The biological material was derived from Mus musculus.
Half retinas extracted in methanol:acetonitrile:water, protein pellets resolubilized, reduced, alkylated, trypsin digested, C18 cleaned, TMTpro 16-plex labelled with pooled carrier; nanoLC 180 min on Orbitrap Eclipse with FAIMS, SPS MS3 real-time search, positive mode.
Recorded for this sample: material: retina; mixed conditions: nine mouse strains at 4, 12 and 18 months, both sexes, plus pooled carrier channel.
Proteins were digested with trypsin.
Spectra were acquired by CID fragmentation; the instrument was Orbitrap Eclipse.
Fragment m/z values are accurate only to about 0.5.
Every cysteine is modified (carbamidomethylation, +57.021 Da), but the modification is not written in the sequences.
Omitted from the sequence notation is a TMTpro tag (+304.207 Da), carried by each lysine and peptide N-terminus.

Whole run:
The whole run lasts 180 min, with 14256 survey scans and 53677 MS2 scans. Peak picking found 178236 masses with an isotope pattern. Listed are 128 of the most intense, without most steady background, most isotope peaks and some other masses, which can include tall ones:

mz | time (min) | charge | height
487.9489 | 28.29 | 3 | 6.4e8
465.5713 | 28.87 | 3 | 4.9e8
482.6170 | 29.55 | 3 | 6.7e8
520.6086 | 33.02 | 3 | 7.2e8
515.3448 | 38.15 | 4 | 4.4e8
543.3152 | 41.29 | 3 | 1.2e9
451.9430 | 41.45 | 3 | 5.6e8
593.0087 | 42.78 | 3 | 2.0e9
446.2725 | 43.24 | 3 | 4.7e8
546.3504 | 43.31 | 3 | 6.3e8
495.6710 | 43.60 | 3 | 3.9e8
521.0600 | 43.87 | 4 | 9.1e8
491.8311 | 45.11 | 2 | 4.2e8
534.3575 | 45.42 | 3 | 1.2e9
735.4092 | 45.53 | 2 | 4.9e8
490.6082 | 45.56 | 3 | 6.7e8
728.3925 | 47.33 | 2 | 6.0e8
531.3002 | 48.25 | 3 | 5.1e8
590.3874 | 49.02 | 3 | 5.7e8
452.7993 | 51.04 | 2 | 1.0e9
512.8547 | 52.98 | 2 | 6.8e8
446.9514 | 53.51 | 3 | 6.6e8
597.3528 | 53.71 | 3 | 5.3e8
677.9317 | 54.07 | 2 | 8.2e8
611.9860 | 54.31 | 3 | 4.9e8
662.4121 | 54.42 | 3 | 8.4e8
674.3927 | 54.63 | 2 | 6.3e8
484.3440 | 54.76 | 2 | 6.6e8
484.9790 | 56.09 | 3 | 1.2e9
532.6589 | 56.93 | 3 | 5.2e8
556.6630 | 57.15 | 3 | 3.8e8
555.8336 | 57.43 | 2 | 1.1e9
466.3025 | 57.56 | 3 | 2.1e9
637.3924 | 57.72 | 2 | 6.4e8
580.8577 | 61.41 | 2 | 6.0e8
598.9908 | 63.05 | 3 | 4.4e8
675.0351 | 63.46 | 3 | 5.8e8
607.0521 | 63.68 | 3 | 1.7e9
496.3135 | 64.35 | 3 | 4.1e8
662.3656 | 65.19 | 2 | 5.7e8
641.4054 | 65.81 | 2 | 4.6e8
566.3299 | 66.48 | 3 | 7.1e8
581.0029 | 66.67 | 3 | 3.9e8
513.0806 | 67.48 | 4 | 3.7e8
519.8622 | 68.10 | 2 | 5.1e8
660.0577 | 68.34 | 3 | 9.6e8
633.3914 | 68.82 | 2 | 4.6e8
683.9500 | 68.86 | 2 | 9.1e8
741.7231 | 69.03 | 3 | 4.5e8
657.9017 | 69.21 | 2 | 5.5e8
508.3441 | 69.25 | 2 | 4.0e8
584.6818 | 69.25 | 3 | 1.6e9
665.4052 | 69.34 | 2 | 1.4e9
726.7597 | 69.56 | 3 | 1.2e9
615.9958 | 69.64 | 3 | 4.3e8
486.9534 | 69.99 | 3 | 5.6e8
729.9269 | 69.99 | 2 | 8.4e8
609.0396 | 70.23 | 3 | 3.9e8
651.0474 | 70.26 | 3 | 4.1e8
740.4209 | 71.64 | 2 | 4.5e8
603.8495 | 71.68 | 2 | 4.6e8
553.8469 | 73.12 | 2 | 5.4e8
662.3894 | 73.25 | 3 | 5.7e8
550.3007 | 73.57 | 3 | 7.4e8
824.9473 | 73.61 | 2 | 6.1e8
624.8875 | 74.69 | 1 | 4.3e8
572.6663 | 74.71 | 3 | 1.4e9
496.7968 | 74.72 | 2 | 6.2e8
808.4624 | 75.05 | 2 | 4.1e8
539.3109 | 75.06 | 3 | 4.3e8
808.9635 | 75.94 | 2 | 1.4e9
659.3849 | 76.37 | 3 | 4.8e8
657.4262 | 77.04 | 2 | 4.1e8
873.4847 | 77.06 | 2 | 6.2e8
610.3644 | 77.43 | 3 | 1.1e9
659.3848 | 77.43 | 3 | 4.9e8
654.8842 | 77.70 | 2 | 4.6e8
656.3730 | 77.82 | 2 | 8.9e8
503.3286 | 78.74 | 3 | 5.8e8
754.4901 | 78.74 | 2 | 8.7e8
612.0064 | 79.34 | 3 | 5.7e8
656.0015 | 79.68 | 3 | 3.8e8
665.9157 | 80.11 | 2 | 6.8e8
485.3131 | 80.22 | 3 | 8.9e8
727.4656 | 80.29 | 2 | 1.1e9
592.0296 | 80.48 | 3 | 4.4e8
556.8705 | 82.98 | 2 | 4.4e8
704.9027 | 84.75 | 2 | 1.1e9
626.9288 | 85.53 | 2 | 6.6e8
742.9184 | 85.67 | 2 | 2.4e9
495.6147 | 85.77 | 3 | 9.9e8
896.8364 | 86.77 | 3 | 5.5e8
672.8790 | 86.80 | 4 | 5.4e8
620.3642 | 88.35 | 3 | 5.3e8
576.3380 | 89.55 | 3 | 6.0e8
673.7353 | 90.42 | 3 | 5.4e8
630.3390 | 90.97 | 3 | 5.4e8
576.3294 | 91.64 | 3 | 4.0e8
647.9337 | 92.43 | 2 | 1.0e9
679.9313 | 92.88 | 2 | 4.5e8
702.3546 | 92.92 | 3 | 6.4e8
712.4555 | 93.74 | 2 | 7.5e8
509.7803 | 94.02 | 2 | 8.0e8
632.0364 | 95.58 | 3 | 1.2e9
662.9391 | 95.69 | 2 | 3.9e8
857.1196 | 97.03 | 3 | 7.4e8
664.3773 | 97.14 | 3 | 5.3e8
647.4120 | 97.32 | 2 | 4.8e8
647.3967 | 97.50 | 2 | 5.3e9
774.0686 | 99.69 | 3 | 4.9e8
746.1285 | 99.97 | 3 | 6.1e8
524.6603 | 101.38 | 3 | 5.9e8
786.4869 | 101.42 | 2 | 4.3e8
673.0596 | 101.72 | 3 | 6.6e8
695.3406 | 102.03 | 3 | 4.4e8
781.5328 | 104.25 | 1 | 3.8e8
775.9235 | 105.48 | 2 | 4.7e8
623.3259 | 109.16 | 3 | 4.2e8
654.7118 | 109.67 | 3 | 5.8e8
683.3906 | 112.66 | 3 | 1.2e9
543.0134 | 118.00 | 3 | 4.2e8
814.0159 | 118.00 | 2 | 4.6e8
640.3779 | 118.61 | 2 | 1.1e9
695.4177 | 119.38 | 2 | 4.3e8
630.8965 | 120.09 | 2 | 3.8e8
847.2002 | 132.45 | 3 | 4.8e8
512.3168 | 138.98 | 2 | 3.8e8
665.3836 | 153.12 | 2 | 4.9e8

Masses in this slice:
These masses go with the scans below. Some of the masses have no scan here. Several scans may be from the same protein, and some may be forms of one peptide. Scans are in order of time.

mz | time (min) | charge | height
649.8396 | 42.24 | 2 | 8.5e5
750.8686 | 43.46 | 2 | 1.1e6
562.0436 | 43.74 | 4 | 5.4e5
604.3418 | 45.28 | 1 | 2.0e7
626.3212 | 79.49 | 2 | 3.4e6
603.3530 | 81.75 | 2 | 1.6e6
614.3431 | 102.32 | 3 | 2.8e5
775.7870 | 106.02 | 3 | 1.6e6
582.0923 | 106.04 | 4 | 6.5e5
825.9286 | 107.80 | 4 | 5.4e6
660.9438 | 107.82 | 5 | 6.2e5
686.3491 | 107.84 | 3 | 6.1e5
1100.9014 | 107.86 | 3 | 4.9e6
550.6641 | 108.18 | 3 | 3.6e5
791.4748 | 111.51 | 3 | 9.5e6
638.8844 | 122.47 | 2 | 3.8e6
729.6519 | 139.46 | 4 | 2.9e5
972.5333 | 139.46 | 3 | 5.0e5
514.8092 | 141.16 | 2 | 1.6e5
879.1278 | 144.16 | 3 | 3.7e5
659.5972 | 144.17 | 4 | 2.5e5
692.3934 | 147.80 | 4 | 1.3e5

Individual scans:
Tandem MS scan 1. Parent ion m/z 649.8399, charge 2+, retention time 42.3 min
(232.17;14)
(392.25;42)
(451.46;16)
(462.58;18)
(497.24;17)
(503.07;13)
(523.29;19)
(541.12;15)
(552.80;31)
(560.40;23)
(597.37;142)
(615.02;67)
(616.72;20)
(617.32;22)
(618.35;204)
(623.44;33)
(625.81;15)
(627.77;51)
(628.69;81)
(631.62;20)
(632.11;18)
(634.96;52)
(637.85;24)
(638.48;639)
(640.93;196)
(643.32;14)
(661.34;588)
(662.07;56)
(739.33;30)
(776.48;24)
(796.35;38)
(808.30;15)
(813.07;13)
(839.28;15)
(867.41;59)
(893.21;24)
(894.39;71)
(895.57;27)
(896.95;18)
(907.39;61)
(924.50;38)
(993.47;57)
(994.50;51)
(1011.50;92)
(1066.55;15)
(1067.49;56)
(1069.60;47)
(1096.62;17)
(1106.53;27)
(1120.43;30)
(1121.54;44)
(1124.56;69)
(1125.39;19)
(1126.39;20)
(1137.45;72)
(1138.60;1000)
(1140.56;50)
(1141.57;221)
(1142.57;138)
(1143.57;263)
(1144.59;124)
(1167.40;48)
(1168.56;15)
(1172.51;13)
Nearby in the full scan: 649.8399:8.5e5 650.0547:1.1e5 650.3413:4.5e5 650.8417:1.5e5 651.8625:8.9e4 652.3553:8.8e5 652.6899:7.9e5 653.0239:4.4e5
Annotation: 560.40: y6; 661.34: y7; 776.48: y8; 907.39: y9; 392.25: b1; 638.48: b3; 739.33: b4; 796.35: b5; 867.41: b6; 924.50: b7; 1011.50: b8; 1124.56: b9; 993.47: b8-H2O; 1106.53: b9-H2O; 640.93: precursor-H2O++; 1125.39: b9 13C
Top candidate: SMDTGAGSIR
Assignment confidence: 0.99
From: ATPase inhibitor, mitochondrial (Atp5if1, O35143)

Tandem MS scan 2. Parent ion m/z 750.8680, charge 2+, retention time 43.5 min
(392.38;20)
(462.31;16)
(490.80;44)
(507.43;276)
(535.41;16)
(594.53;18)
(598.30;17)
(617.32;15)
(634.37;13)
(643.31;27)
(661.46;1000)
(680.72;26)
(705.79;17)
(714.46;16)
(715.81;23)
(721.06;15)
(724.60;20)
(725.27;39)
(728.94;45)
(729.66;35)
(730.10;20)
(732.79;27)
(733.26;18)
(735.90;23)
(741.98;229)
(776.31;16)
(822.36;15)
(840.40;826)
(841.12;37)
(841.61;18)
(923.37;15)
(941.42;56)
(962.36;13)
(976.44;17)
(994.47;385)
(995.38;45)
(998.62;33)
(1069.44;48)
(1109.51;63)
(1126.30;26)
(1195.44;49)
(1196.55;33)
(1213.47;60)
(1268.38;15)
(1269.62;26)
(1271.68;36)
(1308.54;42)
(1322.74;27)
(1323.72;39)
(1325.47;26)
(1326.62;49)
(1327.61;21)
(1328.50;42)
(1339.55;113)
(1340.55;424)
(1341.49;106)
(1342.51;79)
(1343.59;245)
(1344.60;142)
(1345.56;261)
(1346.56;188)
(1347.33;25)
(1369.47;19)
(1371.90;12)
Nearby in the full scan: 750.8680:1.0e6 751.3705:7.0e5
Against scan 1, this peptide measures about 202.06 Da heavier. Recurring here: that scan's y7. Moved by the same mass: that scan's b3 to 840.40 (b5 here), b4 to 941.42 (b6 here), b6 to 1069.44 (b8 here), b8 to 1213.47 (b10 here), b9 to 1326.62 (b11 here).
Annotation: 661.46: y7; 994.47: y10; 1109.51: y11; 507.43: b2; 725.27: b4; 840.40: b5; 941.42: b6; 1069.44: b8; 1213.47: b10; 1326.62: b11; 643.31: y7-H2O; 822.36: b5-H2O; 923.37: b6-H2O; 1195.44: b10-H2O; 1308.54: b11-H2O; 741.98: precursor-H2O++; 995.38: y10 13C; 1327.61: b11 13C
Top candidate: SDSMDTGAGSIR
Assignment confidence: 0.99
From: ATPase inhibitor, mitochondrial (Atp5if1, O35143)

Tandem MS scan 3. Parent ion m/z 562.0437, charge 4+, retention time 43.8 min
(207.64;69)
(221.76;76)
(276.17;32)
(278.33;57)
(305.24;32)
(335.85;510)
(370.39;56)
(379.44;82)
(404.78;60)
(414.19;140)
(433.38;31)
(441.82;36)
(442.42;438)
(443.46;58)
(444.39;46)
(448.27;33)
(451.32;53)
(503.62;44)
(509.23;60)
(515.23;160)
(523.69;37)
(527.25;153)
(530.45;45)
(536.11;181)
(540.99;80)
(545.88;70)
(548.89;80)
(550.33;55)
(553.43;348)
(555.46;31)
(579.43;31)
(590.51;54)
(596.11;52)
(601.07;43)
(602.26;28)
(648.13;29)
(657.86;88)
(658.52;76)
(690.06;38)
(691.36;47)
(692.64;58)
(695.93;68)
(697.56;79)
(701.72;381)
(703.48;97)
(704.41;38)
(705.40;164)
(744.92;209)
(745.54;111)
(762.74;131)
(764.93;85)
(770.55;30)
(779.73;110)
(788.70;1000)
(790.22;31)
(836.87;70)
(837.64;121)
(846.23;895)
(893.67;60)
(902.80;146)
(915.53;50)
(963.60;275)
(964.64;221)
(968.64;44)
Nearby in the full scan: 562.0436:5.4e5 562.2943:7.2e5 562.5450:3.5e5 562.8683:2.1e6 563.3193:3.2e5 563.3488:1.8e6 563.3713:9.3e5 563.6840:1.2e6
Annotation: 703.48: y6; 536.11: y9++; 657.86: y11++; 701.72: y12++; 744.92: y13++; 788.70: y14++; 846.23: y15++; 902.80: y16++; 442.42: b1; 555.46: b2; 335.85: b3++; 379.44: b4++; 515.23: b11+++; 705.40: b10-H2O++; 414.19: a1; 527.25: a2 or y9-H2O++; 779.73: y14-H2O++ or y14-NH3++; 443.46: b1 13C; 704.41: y6 13C
Top candidate: HLDSSSNERPDISSIQR
Assignment confidence: 0.99
From: Cytosolic purine 5'-nucleotidase (Nt5c2, Q3V1L4)

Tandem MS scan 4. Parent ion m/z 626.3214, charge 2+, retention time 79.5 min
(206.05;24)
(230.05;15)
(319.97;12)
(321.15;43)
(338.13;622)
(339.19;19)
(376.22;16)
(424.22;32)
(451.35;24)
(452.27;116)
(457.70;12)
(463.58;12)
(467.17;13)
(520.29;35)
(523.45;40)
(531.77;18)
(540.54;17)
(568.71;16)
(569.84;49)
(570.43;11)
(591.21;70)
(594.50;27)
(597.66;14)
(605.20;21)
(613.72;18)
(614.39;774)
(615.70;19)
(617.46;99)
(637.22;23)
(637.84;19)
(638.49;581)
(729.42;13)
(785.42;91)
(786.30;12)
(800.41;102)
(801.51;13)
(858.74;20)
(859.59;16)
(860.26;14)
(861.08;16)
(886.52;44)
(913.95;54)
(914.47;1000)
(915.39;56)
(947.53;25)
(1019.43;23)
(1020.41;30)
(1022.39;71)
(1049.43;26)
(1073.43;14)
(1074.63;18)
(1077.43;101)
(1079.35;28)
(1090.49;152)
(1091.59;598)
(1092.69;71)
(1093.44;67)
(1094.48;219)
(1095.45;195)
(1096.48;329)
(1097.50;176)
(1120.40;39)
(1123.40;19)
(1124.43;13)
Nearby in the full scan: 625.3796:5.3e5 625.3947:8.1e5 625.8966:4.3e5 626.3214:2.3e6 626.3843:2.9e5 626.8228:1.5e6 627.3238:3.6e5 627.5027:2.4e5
Annotation: 338.13: y2; 614.39: y4; 800.41: y6; 452.27: b1; 523.45: b2; 638.49: b3; 785.42: b4; 914.47: b5; 1077.43: b6; 321.15: y2-NH3; 424.22: a1; 886.52: a5; 617.46: precursor-H2O++; 786.30: b4 13C; 801.51: y6 13C; 915.39: b5 13C
Top candidate: FADFEYR
Assignment confidence: 0.99
From: Protein LSM14 homolog A (Lsm14a, Q8K2F8)

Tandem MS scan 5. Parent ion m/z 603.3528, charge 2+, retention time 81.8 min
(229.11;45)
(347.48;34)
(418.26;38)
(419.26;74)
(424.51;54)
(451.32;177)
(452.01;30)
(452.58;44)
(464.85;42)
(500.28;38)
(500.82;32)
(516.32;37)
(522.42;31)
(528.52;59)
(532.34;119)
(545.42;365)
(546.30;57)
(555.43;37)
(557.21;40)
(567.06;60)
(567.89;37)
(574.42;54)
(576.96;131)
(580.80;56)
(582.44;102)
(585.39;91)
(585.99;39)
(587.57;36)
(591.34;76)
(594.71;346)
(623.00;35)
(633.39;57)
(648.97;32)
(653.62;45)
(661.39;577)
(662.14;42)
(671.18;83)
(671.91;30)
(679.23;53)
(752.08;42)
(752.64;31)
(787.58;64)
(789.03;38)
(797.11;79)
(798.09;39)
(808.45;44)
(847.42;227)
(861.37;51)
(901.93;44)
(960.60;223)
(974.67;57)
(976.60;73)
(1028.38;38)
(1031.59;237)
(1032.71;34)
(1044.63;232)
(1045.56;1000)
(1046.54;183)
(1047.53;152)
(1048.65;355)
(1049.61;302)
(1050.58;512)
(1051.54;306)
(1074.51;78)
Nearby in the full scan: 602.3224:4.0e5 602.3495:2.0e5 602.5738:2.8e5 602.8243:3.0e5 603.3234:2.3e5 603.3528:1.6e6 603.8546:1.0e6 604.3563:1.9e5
Annotation: 545.42: y4; 787.58: y6; 419.26: b1; 532.34: b2; 661.39: b3; 847.42: b4; 960.60: b5; 1031.59: b6; 229.11: y2-NH3; 633.39: a3; 594.71: precursor-H2O++; 546.30: y4 13C; 1032.71: b6 13C
Top candidate: NLEWLAR
Assignment confidence: 0.98
From: 26S proteasome non-ATPase regulatory subunit 1 (Psmd1, Q3TXS7)

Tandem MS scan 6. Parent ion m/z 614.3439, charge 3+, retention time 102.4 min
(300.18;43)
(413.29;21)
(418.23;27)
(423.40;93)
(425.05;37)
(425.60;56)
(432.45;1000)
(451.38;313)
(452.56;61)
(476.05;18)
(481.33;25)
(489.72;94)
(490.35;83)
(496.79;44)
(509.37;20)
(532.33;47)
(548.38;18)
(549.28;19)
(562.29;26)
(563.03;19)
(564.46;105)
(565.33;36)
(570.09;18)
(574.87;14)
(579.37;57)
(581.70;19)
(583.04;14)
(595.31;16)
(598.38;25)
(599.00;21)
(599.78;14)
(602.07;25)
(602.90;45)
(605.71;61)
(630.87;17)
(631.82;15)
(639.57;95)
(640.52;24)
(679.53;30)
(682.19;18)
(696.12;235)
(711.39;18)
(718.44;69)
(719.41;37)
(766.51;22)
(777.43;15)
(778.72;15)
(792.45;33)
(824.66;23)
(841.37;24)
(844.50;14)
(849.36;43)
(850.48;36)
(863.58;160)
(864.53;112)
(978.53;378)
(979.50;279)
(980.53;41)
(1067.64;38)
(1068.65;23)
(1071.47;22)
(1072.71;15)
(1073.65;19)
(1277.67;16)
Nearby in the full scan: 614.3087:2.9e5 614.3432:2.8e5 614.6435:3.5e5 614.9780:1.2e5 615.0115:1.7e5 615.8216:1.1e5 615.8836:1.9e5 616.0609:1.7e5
Annotation: 451.38: y1; 564.46: y2; 679.53: y3; 766.51: y4; 863.58: y5; 432.45: y5++; 496.79: y6++; 562.29: y7++; 418.23: b1; 718.44: b3; 849.36: b4; 978.53: b5; 489.72: b5++; 1277.67: b8; 639.57: b8++; 696.12: b9++; 423.40: y5-H2O++; 452.56: y1 13C; 565.33: y2 13C; 719.41: b3 13C; 864.53: y5 13C; 979.50: b5 13C
Top candidate: IWNMEPSDLK
Assignment confidence: 0.99
From: Glycogen phosphorylase, liver form (Pygl, Q9ET01)

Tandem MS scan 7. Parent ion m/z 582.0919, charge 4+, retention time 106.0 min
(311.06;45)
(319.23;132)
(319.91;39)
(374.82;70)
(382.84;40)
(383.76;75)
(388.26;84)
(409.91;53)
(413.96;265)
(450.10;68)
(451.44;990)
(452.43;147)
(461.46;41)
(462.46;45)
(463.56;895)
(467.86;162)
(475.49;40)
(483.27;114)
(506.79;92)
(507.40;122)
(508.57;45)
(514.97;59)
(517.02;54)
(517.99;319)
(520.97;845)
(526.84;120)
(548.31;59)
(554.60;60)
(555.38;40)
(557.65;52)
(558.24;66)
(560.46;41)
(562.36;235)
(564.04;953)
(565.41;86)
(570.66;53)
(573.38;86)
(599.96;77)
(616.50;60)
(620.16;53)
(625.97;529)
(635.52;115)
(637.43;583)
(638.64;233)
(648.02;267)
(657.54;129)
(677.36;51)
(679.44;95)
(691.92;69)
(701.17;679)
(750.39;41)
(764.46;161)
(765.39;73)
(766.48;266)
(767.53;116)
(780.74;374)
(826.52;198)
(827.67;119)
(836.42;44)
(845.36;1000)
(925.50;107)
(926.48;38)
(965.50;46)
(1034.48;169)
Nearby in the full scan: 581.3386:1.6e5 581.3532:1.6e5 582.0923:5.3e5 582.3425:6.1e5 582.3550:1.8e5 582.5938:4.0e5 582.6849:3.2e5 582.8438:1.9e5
Annotation: 451.44: y1; 637.43: y2; 319.23: y2++; 766.48: y3; 383.76: y3++; 599.96: y4++; 657.54: y5++; 701.17: y6++; 467.86: y6+++; 750.39: y7++; 565.41: b2; 679.44: b3; 826.52: b4; 413.96: b4++; 925.50: b5; 463.56: b5++; 506.79: b6++; 780.74: b8++; 845.36: b9++; 452.43: y1 13C; 767.53: y3 13C; 827.67: b4 13C; 926.48: b5 13C
Top candidate: FINFVSDKEWK
Assignment confidence: 0.99
From: Thioredoxin-related transmembrane protein 1 (Tmx1, Q8VBT0)

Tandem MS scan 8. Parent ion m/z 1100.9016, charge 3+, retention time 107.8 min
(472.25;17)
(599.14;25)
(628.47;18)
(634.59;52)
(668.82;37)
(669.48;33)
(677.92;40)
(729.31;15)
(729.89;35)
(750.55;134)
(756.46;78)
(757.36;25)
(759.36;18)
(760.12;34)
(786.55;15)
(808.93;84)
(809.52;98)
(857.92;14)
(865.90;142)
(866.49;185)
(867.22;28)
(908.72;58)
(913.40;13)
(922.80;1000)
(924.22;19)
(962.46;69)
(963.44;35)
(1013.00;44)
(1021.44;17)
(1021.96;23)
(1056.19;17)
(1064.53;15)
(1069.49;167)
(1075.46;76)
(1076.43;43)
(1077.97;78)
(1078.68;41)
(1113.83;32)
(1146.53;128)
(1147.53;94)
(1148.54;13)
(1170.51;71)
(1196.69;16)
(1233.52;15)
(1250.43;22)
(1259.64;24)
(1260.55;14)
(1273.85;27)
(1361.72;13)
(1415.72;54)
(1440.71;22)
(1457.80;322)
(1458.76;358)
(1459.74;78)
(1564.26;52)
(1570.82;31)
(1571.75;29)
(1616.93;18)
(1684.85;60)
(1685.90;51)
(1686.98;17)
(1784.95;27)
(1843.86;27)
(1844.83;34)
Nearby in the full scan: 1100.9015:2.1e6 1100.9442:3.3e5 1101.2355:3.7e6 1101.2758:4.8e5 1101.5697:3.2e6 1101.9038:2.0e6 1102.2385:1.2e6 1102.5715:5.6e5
Annotation: 472.25: y4; 962.46: y8; 1075.46: y9; 1146.53: y10; 1259.64: y11; 1457.80: y13; 1570.82: y14; 1684.85: y15; 756.46: b4; 677.92: b10++; 808.93: b12++; 865.90: b13++; 1843.86: b14; 922.80: b14++; 1077.97: b17++; 1113.83: b18++; 1250.43: b20++; 1458.76: b24++; 1564.26: b26++; 1440.71: y13-NH3; 750.55: b11-H2O++; 1069.49: b17-H2O++ or b17-NH3++; 757.36: b4 13C; 963.44: y8 13C; 1076.43: y9 13C; 1147.53: y10 13C; 1260.55: y11 13C; 1571.75: y14 13C; 1685.90: y15 13C; 1844.83: b14 13C
Top candidate: ADHQPLTEASYVNLPTIALCNTDSPLR
Assignment confidence: 0.99
From: Small ribosomal subunit protein uS2 (Rpsa, P14206)

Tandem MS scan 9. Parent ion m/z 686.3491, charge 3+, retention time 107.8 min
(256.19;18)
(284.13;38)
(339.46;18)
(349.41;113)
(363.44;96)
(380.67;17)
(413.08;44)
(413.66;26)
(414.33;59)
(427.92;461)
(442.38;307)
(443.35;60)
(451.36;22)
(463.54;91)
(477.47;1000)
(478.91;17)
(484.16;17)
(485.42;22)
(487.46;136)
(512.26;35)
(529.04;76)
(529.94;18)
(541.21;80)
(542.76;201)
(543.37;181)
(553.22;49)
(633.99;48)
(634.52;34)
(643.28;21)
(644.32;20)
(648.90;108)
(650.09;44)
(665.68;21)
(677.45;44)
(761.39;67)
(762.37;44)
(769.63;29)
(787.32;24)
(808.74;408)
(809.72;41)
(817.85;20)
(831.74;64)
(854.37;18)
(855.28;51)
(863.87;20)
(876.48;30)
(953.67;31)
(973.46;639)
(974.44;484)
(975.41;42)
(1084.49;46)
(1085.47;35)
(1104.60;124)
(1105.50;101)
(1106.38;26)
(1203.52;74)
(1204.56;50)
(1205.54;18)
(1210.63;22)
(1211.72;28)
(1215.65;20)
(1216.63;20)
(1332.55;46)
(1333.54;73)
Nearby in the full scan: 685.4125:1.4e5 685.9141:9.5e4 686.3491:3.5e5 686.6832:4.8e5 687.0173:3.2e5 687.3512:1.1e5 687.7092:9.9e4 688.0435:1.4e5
Annotation: 485.42: y3; 761.39: y5; 876.48: y6; 973.46: y7; 487.46: y7++; 1104.60: y8; 1203.52: y9; 1332.55: y10; 808.74: y12++; 442.38: b1; 363.44: b3++; 854.37: b4; 427.92: b4++; 953.67: b5; 477.47: b5++; 1084.49: b6; 542.76: b6++; 648.90: b8++; 414.33: a1; 443.35: b1 13C; 974.44: y7 13C; 1085.47: b6 13C; 1105.50: y8 13C; 1204.56: y9 13C
Top candidate: HPWEVMPDLYFYR
Assignment confidence: 0.99
From: Small ribosomal subunit protein uS2 (Rpsa, P14206)

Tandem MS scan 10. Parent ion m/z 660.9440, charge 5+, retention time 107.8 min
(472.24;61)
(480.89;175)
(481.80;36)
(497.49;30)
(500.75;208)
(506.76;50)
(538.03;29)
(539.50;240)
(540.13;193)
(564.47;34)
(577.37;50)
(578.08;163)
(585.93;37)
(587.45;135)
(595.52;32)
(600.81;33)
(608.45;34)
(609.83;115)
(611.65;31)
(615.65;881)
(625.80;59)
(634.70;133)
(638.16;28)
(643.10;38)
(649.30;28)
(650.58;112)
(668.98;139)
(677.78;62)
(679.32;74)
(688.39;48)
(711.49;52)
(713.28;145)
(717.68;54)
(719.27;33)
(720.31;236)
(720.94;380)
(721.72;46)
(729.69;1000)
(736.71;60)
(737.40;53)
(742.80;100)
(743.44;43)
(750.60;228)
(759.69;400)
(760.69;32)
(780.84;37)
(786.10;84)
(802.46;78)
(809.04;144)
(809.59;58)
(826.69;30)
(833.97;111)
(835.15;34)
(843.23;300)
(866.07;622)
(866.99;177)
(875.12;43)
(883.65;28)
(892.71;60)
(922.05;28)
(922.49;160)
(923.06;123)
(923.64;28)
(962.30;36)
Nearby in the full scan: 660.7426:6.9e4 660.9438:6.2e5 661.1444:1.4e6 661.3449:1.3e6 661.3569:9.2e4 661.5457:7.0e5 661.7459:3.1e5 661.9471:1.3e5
The same neutral mass as scan 8, in a different charge state and at about the same time. The peaks in common include that scan's b12++, b13++, b14++ and y4.
Annotation: 472.24: y4; 587.45: y5; 688.39: y6; 802.46: y7; 729.69: y13++; 786.10: y14++; 843.23: y15++; 759.69: b11++; 809.04: b12++; 866.07: b13++; 922.49: b14++
Top candidate: ADHQPLTEASYVNLPTIALCNTDSPLR
Assignment confidence: 0.90
From: Small ribosomal subunit protein uS2 (Rpsa, P14206)

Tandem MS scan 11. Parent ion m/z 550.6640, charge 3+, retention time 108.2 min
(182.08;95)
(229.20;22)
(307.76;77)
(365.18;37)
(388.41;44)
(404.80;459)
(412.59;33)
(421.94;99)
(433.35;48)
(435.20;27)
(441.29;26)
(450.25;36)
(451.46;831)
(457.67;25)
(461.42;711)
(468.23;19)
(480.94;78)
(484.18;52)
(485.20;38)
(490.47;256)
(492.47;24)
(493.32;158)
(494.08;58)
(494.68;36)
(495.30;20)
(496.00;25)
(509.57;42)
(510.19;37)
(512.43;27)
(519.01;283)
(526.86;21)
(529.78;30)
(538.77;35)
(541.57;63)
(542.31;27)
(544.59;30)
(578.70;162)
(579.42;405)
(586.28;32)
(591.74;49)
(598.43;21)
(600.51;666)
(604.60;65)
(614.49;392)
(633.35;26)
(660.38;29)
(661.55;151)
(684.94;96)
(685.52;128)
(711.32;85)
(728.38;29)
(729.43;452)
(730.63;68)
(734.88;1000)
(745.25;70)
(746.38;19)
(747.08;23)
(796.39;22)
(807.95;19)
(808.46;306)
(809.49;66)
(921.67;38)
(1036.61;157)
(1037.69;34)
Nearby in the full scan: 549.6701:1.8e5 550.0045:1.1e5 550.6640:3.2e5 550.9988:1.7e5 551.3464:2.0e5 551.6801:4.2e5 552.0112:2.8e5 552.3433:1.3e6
Annotation: 451.46: y1; 614.49: y2; 729.43: y3; 421.94: y4++; 604.60: b3; 661.55: b4; 808.46: b5; 404.80: b5++; 921.67: b6; 461.42: b6++; 1036.61: b7; 519.01: b7++; 600.51: b8++; 433.35: y1-H2O; 711.32: y3-H2O; 730.63: y3 13C; 809.49: b5 13C; 1037.69: b7 13C
Top candidate: VSIGFLDYK
Assignment confidence: 0.99
From: Beta-galactosidase-1-like protein 2 (Glb1l2, Q3UPY5)

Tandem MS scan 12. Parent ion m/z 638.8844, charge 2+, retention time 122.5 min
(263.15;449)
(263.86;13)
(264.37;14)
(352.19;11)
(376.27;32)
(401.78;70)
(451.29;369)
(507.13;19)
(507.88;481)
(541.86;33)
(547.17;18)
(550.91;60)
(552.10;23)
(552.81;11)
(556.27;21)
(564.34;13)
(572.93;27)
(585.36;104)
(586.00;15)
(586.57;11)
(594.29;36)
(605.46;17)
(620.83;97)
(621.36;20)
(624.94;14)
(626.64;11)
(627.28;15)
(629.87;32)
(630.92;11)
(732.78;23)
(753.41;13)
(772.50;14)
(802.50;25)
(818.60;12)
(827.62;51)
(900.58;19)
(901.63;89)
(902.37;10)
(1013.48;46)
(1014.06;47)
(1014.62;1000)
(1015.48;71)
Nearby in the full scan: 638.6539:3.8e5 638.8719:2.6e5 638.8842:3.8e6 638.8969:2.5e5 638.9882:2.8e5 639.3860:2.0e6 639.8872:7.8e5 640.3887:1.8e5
Annotation: none
Top candidate: no peptide assigned

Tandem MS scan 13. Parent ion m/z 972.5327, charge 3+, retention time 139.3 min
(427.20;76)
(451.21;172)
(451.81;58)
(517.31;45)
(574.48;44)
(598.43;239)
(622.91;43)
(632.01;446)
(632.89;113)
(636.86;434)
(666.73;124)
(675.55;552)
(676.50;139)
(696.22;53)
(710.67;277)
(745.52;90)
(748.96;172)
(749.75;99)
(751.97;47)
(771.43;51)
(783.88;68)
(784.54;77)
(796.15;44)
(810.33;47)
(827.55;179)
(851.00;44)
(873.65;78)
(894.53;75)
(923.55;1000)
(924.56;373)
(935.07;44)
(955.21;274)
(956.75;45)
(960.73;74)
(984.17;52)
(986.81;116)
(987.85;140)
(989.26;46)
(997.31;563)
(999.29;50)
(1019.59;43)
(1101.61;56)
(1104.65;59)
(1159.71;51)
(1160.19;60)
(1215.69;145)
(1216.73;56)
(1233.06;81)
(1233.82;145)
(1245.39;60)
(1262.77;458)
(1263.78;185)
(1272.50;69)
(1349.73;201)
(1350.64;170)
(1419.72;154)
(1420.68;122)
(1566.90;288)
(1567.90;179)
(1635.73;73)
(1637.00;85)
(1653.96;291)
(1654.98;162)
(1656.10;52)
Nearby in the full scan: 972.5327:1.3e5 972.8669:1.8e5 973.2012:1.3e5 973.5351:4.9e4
Annotation: 451.21: y1; 598.43: y2; 923.55: y5; 1262.77: y8; 632.01: y8++; 1349.73: y9; 675.55: y9++; 748.96: y10++; 851.00: y12++; 517.31: b2; 745.52: b4; 873.65: b5; 986.81: b6; 1101.61: b7; 1215.69: b8; 636.86: b9++; 1419.72: b10; 710.67: b10++; 1566.90: b11; 783.88: b11++; 1653.96: b12; 827.55: b12++; 997.31: b15++; 1159.71: b18++; 1233.06: b19++; 924.56: y5 13C; 1216.73: b8 13C; 1263.78: y8 13C; 1350.64: y9 13C; 1420.68: b10 13C; 1567.90: b11 13C; 1654.98: b12 13C
Top candidate: LVIDQIDNGFFSPNQPDLFK
Assignment confidence: 0.99
From: Glycogen phosphorylase, liver form (Pygl, Q9ET01)

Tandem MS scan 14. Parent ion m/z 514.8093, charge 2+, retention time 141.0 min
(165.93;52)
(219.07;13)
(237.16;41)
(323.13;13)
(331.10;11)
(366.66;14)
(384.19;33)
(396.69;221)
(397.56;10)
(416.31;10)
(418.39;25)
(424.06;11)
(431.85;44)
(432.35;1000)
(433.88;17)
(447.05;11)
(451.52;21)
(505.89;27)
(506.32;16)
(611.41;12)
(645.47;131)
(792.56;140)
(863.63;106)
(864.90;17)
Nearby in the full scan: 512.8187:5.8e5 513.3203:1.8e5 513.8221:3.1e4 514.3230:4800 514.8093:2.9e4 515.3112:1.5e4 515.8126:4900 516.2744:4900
Annotation: 237.16: y2; 384.19: y3; 418.39: b1; 645.47: b4; 792.56: b5; 863.63: b6; 505.89: precursor-H2O++
Top candidate: IGGIFAF
Assignment confidence: 0.99
From: Sterol carrier protein 2 (Scp2, P32020)

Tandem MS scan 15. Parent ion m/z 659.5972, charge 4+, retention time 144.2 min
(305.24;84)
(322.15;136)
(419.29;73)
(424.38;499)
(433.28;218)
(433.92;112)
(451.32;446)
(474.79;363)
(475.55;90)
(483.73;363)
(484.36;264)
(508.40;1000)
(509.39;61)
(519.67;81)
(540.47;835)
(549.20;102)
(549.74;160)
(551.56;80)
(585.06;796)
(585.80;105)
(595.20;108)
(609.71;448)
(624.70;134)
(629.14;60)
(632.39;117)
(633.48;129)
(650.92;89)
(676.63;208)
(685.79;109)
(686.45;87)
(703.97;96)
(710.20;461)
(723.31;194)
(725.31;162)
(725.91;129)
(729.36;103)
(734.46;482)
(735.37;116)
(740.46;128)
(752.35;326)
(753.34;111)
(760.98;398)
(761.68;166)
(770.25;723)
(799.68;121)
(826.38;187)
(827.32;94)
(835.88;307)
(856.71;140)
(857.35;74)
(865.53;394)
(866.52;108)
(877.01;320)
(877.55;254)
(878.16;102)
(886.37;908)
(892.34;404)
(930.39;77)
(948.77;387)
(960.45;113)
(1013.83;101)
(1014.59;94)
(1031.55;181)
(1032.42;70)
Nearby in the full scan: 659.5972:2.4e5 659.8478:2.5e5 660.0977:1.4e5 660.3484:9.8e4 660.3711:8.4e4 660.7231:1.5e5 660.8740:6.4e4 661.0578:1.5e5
Annotation: 451.32: y1; 508.40: y2; 609.71: y3; 305.24: y3++; 740.46: y4; 519.67: y7++; 770.25: y12++; 835.88: y13++; 886.37: y14++; 752.35: b4; 865.53: b5; 685.79: b10++; 856.71: b13++; 892.34: b14++; 948.77: b15++; 433.28: y1-H2O or b5++; 509.39: y2 13C; 753.34: b4 13C; 866.52: b5 13C
Top candidate: ADCTITMADSDLLALMTGK
Assignment confidence: 0.99
From: Sterol carrier protein 2 (Scp2, P32020)

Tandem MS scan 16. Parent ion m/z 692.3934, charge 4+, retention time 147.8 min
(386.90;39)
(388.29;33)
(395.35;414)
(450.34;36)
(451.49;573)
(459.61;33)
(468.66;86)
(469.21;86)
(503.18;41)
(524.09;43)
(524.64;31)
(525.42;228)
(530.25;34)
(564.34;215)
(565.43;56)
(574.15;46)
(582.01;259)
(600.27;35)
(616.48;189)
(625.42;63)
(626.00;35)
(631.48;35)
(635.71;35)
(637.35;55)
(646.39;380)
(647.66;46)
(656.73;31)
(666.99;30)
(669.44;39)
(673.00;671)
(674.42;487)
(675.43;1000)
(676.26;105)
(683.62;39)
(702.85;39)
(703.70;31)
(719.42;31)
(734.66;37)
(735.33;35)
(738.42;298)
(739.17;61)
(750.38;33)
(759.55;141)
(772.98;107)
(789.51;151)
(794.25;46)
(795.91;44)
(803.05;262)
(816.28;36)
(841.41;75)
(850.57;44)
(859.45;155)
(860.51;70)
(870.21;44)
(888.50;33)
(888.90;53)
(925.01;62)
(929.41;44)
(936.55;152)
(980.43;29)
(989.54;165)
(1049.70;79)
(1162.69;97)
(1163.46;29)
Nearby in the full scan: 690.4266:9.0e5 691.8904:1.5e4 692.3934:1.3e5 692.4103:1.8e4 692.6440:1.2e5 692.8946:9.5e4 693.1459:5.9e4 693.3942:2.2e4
Annotation: 451.49: y1; 564.34: y2; 789.51: y4; 395.35: y4++; 646.39: y8++; 759.55: y10++; 803.05: y11++; 859.45: y12++; 936.55: b7; 1049.70: b8; 525.42: b8++; 1162.69: b9; 582.01: b9++; 625.42: b10++; 738.42: b12++; 989.54: b16++; 674.42: y3-H2O; 675.43: y3-NH3; 719.42: b4-H2O; 616.48: b10-H2O++; 673.00: b11-H2O++; 565.43: y2 13C; 676.26: y3-NH3 13C
Top candidate: MITSAAGIISLLDEEEPQLK
Assignment confidence: 0.99
From: 26S proteasome non-ATPase regulatory subunit 1 (Psmd1, Q3TXS7)

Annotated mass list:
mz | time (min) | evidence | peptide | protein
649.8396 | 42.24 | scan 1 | SMDTGAGSIR | Atp5if1
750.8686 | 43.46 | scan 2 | SDSMDTGAGSIR | Atp5if1
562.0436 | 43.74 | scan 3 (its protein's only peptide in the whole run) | HLDSSSNERPDISSIQR | Nt5c2 (rests on one peptide)
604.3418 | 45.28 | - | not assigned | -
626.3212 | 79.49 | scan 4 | FADFEYR | Lsm14a
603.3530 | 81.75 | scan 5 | NLEWLAR | Psmd1
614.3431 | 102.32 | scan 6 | IWNMEPSDLK | Pygl
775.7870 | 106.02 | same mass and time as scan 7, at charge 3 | FINFVSDKEWK | Tmx1
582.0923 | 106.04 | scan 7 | FINFVSDKEWK | Tmx1
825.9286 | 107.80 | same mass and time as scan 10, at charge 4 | ADHQPLTEASYVNLPTIALCNTDSPLR | Rpsa
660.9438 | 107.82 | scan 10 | ADHQPLTEASYVNLPTIALCNTDSPLR | Rpsa
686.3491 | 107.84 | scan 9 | HPWEVMPDLYFYR | Rpsa
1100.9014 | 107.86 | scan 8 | ADHQPLTEASYVNLPTIALCNTDSPLR | Rpsa
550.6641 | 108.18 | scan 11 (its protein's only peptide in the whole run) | VSIGFLDYK | Glb1l2 (rests on one peptide)
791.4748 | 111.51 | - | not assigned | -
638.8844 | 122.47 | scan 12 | not assigned | -
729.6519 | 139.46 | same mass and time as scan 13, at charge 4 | LVIDQIDNGFFSPNQPDLFK | Pygl
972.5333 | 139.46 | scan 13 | LVIDQIDNGFFSPNQPDLFK | Pygl
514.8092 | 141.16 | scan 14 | IGGIFAF | Scp2
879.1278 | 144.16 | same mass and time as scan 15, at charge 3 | ADCTITMADSDLLALMTGK | Scp2
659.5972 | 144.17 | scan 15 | ADCTITMADSDLLALMTGK | Scp2
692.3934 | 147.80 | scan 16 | MITSAAGIISLLDEEEPQLK | Psmd1

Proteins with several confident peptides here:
- Scans 1 and 2: 2 peptides of ATPase inhibitor, mitochondrial (Atp5if1, O35143). These scans cover residues 30-41 of its 106 residues.
- Scans 5 and 16: 2 peptides of 26S proteasome non-ATPase regulatory subunit 1 (Psmd1, Q3TXS7). These scans cover residues 1-20 and 389-395 of its 953 residues.
- Scans 6 and 13: 2 peptides of Glycogen phosphorylase, liver form (Pygl, Q9ET01). These scans cover residues 741-760 and 825-834 of its 850 residues.
- Scans 8, 9 and 10: 2 peptides of Small ribosomal subunit protein uS2 (Rpsa, P14206). These scans cover residues 129-155 and 193-205 of its 295 residues.
- Scans 14 and 15: 2 peptides of Sterol carrier protein 2 (Scp2, P32020). These scans cover residues 455-461 and 493-511 of its 547 residues.